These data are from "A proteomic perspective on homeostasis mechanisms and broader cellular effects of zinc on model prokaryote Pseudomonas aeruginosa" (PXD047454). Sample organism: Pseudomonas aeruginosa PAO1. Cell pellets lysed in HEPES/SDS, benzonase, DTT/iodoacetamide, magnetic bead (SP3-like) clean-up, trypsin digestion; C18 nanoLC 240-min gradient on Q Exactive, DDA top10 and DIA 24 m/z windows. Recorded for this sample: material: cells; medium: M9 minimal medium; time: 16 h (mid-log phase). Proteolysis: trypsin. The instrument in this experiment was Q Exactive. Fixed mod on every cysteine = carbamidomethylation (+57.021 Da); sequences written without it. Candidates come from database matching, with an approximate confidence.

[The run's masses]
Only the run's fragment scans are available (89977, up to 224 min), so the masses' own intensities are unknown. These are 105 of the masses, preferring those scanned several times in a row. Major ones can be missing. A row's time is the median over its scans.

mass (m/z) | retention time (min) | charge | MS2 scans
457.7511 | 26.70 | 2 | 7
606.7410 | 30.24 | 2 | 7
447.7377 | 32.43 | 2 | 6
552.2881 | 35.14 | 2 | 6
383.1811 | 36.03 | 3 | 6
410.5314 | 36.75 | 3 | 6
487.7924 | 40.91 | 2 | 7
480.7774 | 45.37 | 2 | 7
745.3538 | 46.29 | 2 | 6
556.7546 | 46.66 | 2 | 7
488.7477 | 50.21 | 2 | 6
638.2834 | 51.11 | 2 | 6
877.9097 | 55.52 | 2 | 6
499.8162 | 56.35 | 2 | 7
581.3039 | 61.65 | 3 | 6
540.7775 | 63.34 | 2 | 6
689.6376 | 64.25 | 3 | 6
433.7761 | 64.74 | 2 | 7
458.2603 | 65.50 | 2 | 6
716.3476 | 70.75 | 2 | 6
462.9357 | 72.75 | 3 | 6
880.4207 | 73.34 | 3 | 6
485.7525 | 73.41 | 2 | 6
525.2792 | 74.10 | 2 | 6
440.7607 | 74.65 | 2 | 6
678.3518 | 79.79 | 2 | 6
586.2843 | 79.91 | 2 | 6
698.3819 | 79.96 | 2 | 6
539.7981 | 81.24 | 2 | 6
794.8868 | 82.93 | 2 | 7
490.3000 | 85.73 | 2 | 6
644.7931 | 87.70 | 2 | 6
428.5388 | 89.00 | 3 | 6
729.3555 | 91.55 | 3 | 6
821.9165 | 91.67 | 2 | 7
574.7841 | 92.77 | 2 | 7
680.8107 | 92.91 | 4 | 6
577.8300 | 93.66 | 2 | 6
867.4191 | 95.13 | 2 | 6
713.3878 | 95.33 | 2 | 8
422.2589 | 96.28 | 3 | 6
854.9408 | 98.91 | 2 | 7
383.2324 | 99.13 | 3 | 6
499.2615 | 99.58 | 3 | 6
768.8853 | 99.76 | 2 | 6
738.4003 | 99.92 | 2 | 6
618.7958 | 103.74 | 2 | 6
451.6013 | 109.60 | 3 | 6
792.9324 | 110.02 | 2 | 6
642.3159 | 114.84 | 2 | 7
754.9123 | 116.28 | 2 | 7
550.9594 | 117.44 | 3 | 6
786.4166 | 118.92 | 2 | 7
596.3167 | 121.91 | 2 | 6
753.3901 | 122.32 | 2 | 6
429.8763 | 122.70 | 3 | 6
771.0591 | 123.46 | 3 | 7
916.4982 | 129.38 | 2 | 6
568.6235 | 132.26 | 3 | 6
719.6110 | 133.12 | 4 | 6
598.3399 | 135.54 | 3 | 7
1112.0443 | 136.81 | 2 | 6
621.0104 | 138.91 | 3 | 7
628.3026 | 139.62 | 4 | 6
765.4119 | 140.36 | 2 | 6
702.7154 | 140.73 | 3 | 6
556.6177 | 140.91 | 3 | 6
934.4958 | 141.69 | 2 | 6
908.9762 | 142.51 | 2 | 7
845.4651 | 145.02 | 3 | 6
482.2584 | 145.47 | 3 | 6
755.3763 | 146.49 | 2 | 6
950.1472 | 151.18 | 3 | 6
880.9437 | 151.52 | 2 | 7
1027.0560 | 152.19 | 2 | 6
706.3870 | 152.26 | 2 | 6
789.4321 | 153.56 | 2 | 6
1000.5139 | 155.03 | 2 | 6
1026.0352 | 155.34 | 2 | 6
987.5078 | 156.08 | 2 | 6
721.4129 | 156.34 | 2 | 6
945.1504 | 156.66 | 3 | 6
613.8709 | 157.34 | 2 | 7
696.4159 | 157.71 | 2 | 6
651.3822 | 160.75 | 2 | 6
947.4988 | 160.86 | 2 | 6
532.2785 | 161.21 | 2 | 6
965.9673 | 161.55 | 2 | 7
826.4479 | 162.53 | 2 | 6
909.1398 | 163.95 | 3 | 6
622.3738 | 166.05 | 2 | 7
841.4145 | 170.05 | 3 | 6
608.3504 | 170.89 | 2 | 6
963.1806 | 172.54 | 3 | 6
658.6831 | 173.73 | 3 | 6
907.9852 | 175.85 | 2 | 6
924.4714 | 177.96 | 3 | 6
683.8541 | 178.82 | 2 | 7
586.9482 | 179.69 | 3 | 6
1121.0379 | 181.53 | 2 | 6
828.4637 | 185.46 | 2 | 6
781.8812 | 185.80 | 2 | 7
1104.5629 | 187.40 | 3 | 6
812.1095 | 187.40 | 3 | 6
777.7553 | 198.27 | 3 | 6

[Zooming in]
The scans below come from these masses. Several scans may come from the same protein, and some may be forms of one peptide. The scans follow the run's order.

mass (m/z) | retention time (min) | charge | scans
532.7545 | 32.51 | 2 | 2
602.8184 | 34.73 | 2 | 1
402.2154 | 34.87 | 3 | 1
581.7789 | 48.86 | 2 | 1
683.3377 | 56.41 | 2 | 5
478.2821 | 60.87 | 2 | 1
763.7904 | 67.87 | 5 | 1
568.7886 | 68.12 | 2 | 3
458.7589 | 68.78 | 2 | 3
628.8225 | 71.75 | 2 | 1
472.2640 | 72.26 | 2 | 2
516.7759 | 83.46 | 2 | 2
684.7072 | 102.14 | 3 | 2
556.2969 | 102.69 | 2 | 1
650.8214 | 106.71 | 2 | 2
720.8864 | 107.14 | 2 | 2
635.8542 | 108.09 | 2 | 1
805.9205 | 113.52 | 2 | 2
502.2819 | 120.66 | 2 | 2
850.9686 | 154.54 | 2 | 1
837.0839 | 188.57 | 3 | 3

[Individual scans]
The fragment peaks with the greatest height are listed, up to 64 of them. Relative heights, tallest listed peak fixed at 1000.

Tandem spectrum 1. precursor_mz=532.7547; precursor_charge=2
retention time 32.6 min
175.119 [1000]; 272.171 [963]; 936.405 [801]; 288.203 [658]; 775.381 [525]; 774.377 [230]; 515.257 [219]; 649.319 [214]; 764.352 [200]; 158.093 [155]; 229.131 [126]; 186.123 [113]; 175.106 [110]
Ranked matches:
* KGDDFTEPR 99%
Protein: Chain-length determining protein (PA0938, Q9I520)
Peak identities: 175.119: y1 +R; 272.171: y2 +P; 649.319: y5 +FTE; 764.352: y6 +D; 936.405: y8 +GD; 186.123: b2 +KG; 158.093: y1-NH3

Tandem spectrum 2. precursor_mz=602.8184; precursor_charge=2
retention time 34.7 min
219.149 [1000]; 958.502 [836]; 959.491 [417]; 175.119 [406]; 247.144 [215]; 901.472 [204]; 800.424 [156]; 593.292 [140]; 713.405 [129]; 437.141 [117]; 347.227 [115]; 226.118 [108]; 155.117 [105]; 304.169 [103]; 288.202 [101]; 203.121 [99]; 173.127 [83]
Ranked matches:
* VFGTSGTAHTVK 90%
Protein: Gluconate dehydrogenase (PA2265, Q9I1K8)
Peak identities: 347.227: y3 +TVK; 800.424: y8; 901.472: y9 +T; 958.502: y10 +G; 247.144: b2 +VF; 304.169: b3 +G; 219.149: a2

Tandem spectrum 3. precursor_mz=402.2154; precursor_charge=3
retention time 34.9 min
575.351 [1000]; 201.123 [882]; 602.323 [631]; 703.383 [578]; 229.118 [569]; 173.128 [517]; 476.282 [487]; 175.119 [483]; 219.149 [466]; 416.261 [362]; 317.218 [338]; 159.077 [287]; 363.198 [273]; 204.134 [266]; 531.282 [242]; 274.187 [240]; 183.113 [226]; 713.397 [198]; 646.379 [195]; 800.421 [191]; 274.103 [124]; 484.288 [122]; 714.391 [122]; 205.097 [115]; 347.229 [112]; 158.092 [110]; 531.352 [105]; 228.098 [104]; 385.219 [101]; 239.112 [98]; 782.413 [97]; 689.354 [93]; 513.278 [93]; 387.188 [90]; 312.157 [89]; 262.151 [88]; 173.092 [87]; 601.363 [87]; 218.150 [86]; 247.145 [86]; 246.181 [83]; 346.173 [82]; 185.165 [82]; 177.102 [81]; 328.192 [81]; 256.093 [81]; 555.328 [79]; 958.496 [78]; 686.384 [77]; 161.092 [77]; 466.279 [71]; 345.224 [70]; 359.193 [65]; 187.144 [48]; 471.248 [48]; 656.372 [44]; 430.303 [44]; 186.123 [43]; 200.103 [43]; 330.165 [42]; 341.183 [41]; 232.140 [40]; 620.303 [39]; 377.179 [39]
Same neutral mass as scan 2, at another charge and at about the same time. The peaks in common include that scan's b2, y3, y8 and y10.
Ranked matches:
* VFGTSGTAHTVK 90%
Protein: Gluconate dehydrogenase (PA2265, Q9I1K8)
Peak identities: 246.181: y2 +VK; 347.229: y3 +T; 484.288: y4 +H; 555.328: y5 +A; 656.372: y6 +T; 713.397: y7 +G; 800.421: y8 +S; 958.496: y10 +GT; 247.145: b2 +VF; 466.279: y4-H2O; 782.413: y8-H2O; 219.149: a2
Likely co-fragmented peptide: TGDTIIGK/2 at m/z 402.73, with 159.077: b2; 204.134: y2; 274.103: b3; 317.218: y3; 430.303: y4; 531.352: y5; 646.379: y6

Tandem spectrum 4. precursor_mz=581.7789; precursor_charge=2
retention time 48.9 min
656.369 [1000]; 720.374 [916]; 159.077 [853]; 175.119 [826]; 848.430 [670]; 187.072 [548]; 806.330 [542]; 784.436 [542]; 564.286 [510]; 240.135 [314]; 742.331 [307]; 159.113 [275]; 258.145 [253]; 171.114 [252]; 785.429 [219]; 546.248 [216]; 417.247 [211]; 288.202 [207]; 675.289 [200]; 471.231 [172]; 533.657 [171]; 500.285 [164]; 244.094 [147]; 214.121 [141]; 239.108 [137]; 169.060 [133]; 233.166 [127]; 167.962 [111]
Ranked matches:
* DAQQGVM[Oxidation]ELR 99%
Protein: DUF4398 domain-containing protein (PA3691, Q9HXU9)
Peak identities: 175.119: y1 +R; 288.202: y2 +L; 417.247: y3 +E; 564.286: y4 +M[Oxidation]; 720.374: y6 +GV; 848.430: y7 +Q; 187.072: b2 +DA; 500.285: y4-CH4SO; 784.436: y7-CH4SO; 169.060: b2-H2O; 159.077: a2

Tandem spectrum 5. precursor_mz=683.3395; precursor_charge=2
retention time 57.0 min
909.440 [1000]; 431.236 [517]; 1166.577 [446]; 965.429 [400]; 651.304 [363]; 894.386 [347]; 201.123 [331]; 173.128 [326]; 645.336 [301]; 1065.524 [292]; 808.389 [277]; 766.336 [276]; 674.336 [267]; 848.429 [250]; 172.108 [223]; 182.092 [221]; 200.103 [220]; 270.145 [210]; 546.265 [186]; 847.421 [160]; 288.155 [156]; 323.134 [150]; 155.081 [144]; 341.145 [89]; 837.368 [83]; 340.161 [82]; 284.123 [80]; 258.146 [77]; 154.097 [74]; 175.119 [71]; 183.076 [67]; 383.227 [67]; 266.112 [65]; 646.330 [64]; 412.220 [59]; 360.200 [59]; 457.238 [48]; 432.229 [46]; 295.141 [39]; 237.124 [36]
Ranked matches:
* QATGVTYVDAQGR 99%
Protein: Gluconate dehydrogenase (PA2265, Q9I1K8)
Peak identities: 175.119: y1 +R; 360.200: y3 +QG; 431.236: y4 +A; 546.265: y5 +D; 645.336: y6 +V; 808.389: y7 +Y; 909.440: y8 +T; 1065.524: y10 +GV; 1166.577: y11 +T; 200.103: b2 +QA; 457.238: b5 +TGV; 182.092: b2-H2O; 183.076: b2-NH3; 284.123: b3-NH3; 340.161: b4-H2O; 341.145: b4-NH3; 172.108: a2; 674.336: precursor-H2O²⁺; 173.128: int(VT-CO); 201.123: int(VT); 258.146: int(TGV)

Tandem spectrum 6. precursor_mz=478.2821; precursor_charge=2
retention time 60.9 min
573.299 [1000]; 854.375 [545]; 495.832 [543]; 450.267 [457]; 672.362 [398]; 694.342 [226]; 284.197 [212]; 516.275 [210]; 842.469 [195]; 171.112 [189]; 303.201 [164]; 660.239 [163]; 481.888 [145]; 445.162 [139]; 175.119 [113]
Ranked matches:
* IGLVGPSGAGK 99%
Protein: Probable ATP-binding/permease fusion ABC transporter (PA3228, Q9HZ12)
Peak identities: 516.275: y6; 573.299: y7 +G; 672.362: y8 +V; 842.469: y10 +GL; 171.112: b2 +IG; 284.197: b3 +L

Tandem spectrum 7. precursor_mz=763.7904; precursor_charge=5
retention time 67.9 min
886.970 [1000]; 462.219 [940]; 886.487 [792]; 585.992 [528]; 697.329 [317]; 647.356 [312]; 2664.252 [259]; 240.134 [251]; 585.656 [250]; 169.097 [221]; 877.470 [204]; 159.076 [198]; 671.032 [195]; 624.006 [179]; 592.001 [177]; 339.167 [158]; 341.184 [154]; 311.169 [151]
Ranked matches: unassigned

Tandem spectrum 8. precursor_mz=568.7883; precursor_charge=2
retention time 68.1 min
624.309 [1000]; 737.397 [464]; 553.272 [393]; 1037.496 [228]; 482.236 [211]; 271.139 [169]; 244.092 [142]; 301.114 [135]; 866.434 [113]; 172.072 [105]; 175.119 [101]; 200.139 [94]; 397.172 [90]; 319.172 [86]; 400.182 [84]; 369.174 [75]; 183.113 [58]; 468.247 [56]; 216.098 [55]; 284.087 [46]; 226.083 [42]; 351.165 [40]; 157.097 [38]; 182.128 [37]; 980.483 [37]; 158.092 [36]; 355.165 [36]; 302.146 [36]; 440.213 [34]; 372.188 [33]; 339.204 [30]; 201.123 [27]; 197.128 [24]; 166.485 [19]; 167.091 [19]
Ranked matches:
* VGNELAAYSGR 99%
Protein: Chain-length determining protein (PA0938, Q9I520)
Peak identities: 175.119: y1 +R; 319.172: y3 +SG; 482.236: y4 +Y; 553.272: y5 +A; 624.309: y6 +A; 737.397: y7 +L; 866.434: y8 +E; 980.483: y9 +N; 1037.496: y10 +G; 157.097: b2 +VG; 271.139: b3 +N; 400.182: b4 +E; 158.092: y1-NH3; 302.146: y3-NH3; 372.188: a4; 172.072: int(GN); 216.098: int(NE-CO); 226.083: int(NE-H2O); 244.092: int(NE); 301.114: int(GNE)

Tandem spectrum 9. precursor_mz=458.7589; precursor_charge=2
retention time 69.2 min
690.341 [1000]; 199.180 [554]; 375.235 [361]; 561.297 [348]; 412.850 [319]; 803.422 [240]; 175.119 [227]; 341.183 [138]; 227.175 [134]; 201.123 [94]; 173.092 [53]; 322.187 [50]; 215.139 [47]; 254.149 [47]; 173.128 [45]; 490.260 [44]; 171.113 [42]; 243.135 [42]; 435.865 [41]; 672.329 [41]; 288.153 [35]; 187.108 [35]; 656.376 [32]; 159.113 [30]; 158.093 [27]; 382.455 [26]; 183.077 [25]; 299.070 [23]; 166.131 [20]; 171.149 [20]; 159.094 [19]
Ranked matches:
* LLEADSIR 99%
Protein: Chain-length determining protein (PA0938, Q9I520)
Peak identities: 175.119: y1 +R; 375.235: y3 +SI; 490.260: y4 +D; 561.297: y5 +A; 690.341: y6 +E; 803.422: y7 +L; 227.175: b2 +LL; 158.093: y1-NH3; 672.329: y6-H2O; 199.180: a2; 173.128: int(SI-CO); 201.123: int(SI); 215.139: int(LE-CO); 243.135: int(LE)

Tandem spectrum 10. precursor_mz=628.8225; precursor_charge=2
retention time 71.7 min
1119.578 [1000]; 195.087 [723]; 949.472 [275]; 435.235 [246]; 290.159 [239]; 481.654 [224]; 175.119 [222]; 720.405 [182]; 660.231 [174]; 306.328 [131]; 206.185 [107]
Ranked matches:
* HGINDTALPYR 99%
Protein: Gluconate dehydrogenase (PA2265, Q9I1K8)
Peak identities: 175.119: y1 +R; 435.235: y3 +PY; 720.405: y6 +TAL; 949.472: y8 +ND; 1119.578: y10 +GI; 195.087: b2 +HG; 290.159: b3-H2O

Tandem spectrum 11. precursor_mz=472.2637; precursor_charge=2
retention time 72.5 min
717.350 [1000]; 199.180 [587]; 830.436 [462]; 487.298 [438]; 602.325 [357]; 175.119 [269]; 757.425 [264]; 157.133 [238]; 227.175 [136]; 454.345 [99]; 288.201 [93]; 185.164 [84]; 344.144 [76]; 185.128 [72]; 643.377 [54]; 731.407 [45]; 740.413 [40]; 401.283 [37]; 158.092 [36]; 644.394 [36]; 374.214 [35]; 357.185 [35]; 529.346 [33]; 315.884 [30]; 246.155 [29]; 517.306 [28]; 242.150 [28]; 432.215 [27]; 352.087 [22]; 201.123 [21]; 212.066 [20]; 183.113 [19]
Ranked matches:
* ILDDLQAR 99%
Protein: Chain-length determining protein (PA0938, Q9I520)
Peak identities: 175.119: y1 +R; 246.155: y2 +A; 374.214: y3 +Q; 487.298: y4 +L; 602.325: y5 +D; 717.350: y6 +D; 830.436: y7 +L; 227.175: b2 +IL; 158.092: y1-NH3; 357.185: y3-NH3; 199.180: a2; 242.150: int(LQ); 344.144: int(LDD)

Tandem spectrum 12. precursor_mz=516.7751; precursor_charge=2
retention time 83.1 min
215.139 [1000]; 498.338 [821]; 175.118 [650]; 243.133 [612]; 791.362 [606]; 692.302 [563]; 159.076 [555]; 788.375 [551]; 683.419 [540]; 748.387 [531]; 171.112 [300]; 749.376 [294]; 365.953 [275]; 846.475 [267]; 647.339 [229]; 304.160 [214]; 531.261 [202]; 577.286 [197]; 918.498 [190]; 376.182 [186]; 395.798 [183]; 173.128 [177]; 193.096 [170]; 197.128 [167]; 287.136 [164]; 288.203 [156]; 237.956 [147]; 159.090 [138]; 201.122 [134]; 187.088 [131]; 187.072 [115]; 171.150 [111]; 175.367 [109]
Ranked matches:
* DAYGQPLLR 98%
Protein: Gluconate dehydrogenase (PA2265, Q9I1K8)
Peak identities: 175.118: y1 +R; 288.203: y2 +L; 498.338: y4 +PL; 683.419: y6 +GQ; 846.475: y7 +Y; 187.072: b2 +DA; 159.076: a2

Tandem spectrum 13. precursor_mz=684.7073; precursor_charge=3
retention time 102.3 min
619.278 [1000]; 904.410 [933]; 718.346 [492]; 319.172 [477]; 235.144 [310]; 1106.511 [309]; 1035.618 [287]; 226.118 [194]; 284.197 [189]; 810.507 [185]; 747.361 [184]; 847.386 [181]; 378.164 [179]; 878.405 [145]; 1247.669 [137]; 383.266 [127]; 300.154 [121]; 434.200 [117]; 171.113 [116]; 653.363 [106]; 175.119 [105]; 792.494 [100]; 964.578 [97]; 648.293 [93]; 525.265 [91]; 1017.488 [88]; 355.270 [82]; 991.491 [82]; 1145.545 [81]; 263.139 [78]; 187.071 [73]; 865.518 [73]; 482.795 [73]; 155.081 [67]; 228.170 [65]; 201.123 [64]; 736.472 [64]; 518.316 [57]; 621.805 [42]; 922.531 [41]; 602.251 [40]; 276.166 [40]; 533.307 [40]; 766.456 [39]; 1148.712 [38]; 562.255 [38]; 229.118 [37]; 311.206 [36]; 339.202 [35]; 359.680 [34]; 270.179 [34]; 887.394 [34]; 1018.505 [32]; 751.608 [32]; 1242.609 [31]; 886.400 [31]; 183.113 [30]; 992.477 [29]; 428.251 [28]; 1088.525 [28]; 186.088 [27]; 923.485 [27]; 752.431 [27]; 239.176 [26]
Ranked matches:
* LGIVKPTTPGALGEVGQDGSR 99%
Protein: Chain-length determining protein (PA0938, Q9I520)
Peak identities: 175.119: y1 +R; 319.172: y3 +GS; 434.200: y4 +D; 562.255: y5 +Q; 619.278: y6 +G; 718.346: y7 +V; 359.680: y7²⁺; 847.386: y8 +E; 904.410: y9 +G; 1017.488: y10 +L; 1088.525: y11 +A; 1145.545: y12 +G; 1242.609: y13 +P; 621.805: y13²⁺; 171.113: b2 +LG; 284.197: b3 +I; 383.266: b4 +V; 810.507: b8; 964.578: b10 +PG; 482.795: b10²⁺; 1035.618: b11 +A; 518.316: b11²⁺; 1148.712: b12 +L; 602.251: y6-NH3; 886.400: y9-H2O; 887.394: y9-NH3; 792.494: b8-H2O; 355.270: a4; 155.081: int(PG); 186.088: int(GQ); 187.071: int(GE); 201.123: int(EV-CO); 226.118: int(PGA); 228.170: int(VK); 229.118: int(EV); 270.179: int(GIV); 300.154: int(PTT); 339.202: int(PGAL); 428.251: int(KPTT); 525.265: int(PTTPGA)
Likely co-fragmented peptide: YVDLMVNEETR/2 at m/z 684.82, with 263.139: b2; 276.166: y2; 378.164: b3; 648.293: y5; 747.361: y6; 878.405: y7; 991.491: y8; 1106.511: y9

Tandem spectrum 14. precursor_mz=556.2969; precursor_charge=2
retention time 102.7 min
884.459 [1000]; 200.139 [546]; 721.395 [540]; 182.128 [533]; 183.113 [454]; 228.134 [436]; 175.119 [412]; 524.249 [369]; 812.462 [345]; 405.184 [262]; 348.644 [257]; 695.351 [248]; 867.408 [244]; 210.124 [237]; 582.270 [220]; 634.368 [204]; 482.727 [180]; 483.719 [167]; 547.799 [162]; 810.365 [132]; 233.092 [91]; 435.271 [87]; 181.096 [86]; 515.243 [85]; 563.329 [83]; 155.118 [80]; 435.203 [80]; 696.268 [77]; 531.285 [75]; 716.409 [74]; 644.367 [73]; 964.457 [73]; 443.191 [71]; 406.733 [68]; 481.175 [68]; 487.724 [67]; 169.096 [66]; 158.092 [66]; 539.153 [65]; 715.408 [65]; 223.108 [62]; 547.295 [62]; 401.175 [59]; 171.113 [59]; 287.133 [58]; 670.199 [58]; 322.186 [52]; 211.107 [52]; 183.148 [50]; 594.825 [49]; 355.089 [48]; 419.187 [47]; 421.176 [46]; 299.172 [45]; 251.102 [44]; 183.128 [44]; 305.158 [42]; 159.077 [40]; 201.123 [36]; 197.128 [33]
Ranked matches:
* QVYSAQLFR 99%
Protein: Gluconate dehydrogenase (PA2265, Q9I1K8)
Peak identities: 175.119: y1 +R; 322.186: y2 +F; 435.271: y3 +L; 563.329: y4 +Q; 634.368: y5 +A; 721.395: y6 +S; 884.459: y7 +Y; 228.134: b2 +QV; 158.092: y1-NH3; 305.158: y2-NH3; 210.124: b2-H2O; 211.107: b2-NH3; 200.139: a2; 547.295: precursor-H2O²⁺; 159.077: int(SA); 223.108: int(YS-CO); 233.092: int(YS-H2O); 251.102: int(YS); 287.133: int(SAQ)
Likely co-fragmented peptide: M[Oxidation]PGDLFMER/2 at m/z 556.25, with 435.203: y3; 582.270: y4; 695.351: y5; 964.457: y8

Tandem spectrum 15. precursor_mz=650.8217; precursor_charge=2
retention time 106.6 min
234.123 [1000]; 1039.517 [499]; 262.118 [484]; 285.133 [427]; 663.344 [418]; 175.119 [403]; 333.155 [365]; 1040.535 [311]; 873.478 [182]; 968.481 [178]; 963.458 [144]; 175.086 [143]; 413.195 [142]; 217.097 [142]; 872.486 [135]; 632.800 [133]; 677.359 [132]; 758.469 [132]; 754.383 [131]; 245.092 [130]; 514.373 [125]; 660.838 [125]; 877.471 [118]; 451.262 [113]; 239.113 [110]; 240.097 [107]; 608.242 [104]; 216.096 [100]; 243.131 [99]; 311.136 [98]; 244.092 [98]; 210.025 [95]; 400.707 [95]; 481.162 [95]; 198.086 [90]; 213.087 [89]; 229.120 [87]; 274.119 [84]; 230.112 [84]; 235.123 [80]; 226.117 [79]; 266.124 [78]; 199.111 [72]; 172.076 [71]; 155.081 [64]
Ranked matches:
* NFAYQNMATIK 90%
Protein: Gluconate dehydrogenase (PA2265, Q9I1K8)
Peak identities: 677.359: y6; 968.481: y8 +YQ; 1039.517: y9 +A; 262.118: b2 +NF; 333.155: b3 +A; 245.092: b2-NH3; 234.123: a2

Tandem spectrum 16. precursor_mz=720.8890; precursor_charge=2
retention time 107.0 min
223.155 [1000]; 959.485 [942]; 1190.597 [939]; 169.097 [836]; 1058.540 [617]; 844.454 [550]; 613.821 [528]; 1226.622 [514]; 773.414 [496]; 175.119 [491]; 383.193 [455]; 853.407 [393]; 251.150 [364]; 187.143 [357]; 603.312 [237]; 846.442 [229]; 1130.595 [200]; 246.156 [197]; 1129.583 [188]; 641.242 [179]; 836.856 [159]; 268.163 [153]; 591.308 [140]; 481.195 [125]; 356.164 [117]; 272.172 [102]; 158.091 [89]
Ranked matches:
* LTPAVDAGLVEEAR 99%
Protein: N-formylglutamate deformylase (hutG, Q9HU92)
Peak identities: 175.119: y1 +R; 246.156: y2 +A; 603.312: y5 +VEE; 773.414: y7 +GL; 844.454: y8 +A; 959.485: y9 +D; 1058.540: y10 +V; 1129.583: y11 +A; 1226.622: y12 +P; 613.821: y12²⁺; 158.091: y1-NH3; 187.143: a2; 169.097: int(PA); 268.163: int(PAV); 383.193: int(PAVD); 1130.595: y11 isotope

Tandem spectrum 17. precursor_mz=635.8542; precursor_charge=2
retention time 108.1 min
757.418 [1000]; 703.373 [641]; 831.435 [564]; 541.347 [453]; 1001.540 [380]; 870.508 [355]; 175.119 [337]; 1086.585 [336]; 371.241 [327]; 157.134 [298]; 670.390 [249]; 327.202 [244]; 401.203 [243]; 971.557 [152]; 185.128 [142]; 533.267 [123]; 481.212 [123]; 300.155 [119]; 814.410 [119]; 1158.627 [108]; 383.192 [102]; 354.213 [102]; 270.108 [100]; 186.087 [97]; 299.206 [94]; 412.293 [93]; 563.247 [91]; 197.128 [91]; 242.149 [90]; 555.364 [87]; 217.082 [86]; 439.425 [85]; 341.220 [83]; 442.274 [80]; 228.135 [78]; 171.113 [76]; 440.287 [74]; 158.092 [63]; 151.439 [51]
Ranked matches:
* LADTLSEGLPVR 99%
Protein: High-affinity zinc uptake system protein ZnuA (PA5498, Q9HT75)
Peak identities: 175.119: y1 +R; 371.241: y3 +PV; 541.347: y5 +GL; 670.390: y6 +E; 757.418: y7 +S; 870.508: y8 +L; 971.557: y9 +T; 1086.585: y10 +D; 185.128: b2 +LA; 300.155: b3 +D; 401.203: b4 +T; 158.092: y1-NH3; 354.213: y3-NH3; 383.192: b4-H2O; 157.134: a2; 171.113: int(GL); 197.128: int(PV); 217.082: int(DT)

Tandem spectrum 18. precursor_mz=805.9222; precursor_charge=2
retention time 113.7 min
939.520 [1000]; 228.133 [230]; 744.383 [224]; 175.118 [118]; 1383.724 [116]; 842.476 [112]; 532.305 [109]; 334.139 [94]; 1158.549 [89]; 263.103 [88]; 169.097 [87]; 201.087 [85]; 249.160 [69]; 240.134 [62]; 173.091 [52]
Ranked matches:
* VQEDSLPPGVVSLDR 90%
Protein: Chain-length determining protein (PA0938, Q9I520)
Peak identities: 175.118: y1 +R; 842.476: y8; 939.520: y9 +P; 1383.724: y13; 228.133: b2 +VQ

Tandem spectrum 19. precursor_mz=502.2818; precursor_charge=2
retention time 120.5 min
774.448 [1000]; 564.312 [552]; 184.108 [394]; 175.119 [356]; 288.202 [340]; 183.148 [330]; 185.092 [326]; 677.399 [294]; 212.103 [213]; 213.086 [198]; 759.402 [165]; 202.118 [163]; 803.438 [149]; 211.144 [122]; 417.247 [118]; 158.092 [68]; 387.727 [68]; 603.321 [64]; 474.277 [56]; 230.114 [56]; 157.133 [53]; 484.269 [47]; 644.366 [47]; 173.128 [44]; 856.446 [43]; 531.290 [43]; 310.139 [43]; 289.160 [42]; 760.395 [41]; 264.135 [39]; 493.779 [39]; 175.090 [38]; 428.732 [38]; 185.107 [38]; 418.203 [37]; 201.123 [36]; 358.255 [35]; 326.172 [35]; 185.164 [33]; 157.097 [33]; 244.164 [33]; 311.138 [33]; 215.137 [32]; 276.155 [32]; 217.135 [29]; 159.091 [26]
Ranked matches:
* QTPLFELR 99%
Protein: Gluconate dehydrogenase (PA2265, Q9I1K8)
Peak identities: 175.119: y1 +R; 288.202: y2 +L; 417.247: y3 +E; 564.312: y4 +F; 677.399: y5 +L; 774.448: y6 +P; 387.727: y6²⁺; 230.114: b2 +QT; 158.092: y1-NH3; 212.103: b2-H2O; 213.086: b2-NH3; 310.139: b3-NH3; 202.118: a2; 183.148: int(PL-CO); 211.144: int(PL)

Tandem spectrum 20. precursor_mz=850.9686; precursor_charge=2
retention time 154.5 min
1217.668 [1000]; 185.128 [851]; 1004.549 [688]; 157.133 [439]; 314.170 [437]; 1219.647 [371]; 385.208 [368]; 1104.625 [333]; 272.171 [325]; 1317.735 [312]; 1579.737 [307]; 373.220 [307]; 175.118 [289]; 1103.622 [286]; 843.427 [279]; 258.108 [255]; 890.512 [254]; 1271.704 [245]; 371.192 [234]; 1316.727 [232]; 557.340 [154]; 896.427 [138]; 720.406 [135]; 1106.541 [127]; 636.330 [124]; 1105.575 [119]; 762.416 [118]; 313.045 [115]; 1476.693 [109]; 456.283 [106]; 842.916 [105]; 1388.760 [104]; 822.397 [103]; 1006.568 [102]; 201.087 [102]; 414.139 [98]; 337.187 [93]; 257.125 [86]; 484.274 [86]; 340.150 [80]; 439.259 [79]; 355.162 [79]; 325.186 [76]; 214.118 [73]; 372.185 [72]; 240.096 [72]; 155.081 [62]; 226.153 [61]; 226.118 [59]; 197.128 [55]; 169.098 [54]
Ranked matches:
* ALEAVNVNGLYALTPR 99%
Protein: Chain-length determining protein (PA0938, Q9I520)
Peak identities: 175.118: y1 +R; 272.171: y2 +P; 373.220: y3 +T; 557.340: y5 +AL; 720.406: y6 +Y; 890.512: y8 +GL; 1004.549: y9 +N; 1103.622: y10 +V; 1217.668: y11 +N; 1316.727: y12 +V; 185.128: b2 +AL; 314.170: b3 +E; 385.208: b4 +A; 484.274: b5 +V; 157.133: a2; 456.283: a5; 201.087: int(EA); 214.118: int(VN); 1104.625: y10 isotope; 1317.735: y12 isotope

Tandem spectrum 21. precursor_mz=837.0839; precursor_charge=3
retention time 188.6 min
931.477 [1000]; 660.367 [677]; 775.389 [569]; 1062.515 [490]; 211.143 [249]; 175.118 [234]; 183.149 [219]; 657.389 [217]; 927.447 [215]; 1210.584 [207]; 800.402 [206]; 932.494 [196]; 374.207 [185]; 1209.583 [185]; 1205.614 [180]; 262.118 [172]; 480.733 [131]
Ranked matches:
* TEVNNQQIPLYFMGVDALTAER 90%
Protein: Chain-length determining protein (PA0938, Q9I520)
Peak identities: 175.118: y1 +R; 660.367: y6; 775.389: y7 +D; 931.477: y9 +GV; 1062.515: y10 +M; 1209.583: y11 +F; 927.447: b8; 183.149: int(IP-CO); 211.143: int(IP); 374.207: int(PLY); 1210.584: y11 isotope

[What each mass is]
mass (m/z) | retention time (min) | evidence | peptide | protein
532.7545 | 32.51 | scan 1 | KGDDFTEPR | Chain-length determining protein (Q9I520)
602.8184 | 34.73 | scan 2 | VFGTSGTAHTVK | Gluconate dehydrogenase (Q9I1K8)
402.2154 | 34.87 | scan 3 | VFGTSGTAHTVK | Gluconate dehydrogenase (Q9I1K8)
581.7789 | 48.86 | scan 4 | DAQQGVM[Oxidation]ELR | DUF4398 domain-containing protein (Q9HXU9)
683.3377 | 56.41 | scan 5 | QATGVTYVDAQGR | Gluconate dehydrogenase (Q9I1K8)
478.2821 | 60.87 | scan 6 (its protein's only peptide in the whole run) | IGLVGPSGAGK | Probable ATP-binding/permease fusion ABC transporter (Q9HZ12) (rests on one peptide)
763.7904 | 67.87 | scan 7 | unassigned | -
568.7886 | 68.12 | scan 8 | VGNELAAYSGR | Chain-length determining protein (Q9I520)
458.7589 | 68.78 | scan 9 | LLEADSIR | Chain-length determining protein (Q9I520)
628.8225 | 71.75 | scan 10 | HGINDTALPYR | Gluconate dehydrogenase (Q9I1K8)
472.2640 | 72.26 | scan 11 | ILDDLQAR | Chain-length determining protein (Q9I520)
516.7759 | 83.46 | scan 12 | DAYGQPLLR | Gluconate dehydrogenase (Q9I1K8)
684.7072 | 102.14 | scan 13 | LGIVKPTTPGALGEVGQDGSR | Chain-length determining protein (Q9I520)
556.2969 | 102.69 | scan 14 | QVYSAQLFR | Gluconate dehydrogenase (Q9I1K8)
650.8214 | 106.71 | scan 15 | NFAYQNMATIK | Gluconate dehydrogenase (Q9I1K8)
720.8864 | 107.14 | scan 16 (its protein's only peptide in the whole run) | LTPAVDAGLVEEAR | hutG (rests on one peptide)
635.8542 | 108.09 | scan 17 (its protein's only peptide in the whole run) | LADTLSEGLPVR | High-affinity zinc uptake system protein ZnuA (Q9HT75) (rests on one peptide)
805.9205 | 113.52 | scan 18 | VQEDSLPPGVVSLDR | Chain-length determining protein (Q9I520)
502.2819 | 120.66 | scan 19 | QTPLFELR | Gluconate dehydrogenase (Q9I1K8)
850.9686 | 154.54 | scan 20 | ALEAVNVNGLYALTPR | Chain-length determining protein (Q9I520)
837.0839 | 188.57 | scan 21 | TEVNNQQIPLYFMGVDALTAER | Chain-length determining protein (Q9I520)

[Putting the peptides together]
- Scans 1, 8, 9, 11, 13, 18, 20 and 21: 8 peptides of Chain-length determining protein (PA0938, Q9I520). These scans cover residues 65-80, 86-96, 177-184, 214-221, 257-277, 282-303, 310-318 and 423-437 of its 442 residues.
- Scans 2, 3, 5, 10, 12, 14, 15 and 19: 7 peptides of Gluconate dehydrogenase (PA2265, Q9I1K8). These scans cover residues 78-88, 159-170, 195-203, 265-272, 288-300, 343-353 and 458-466 of its 591 residues.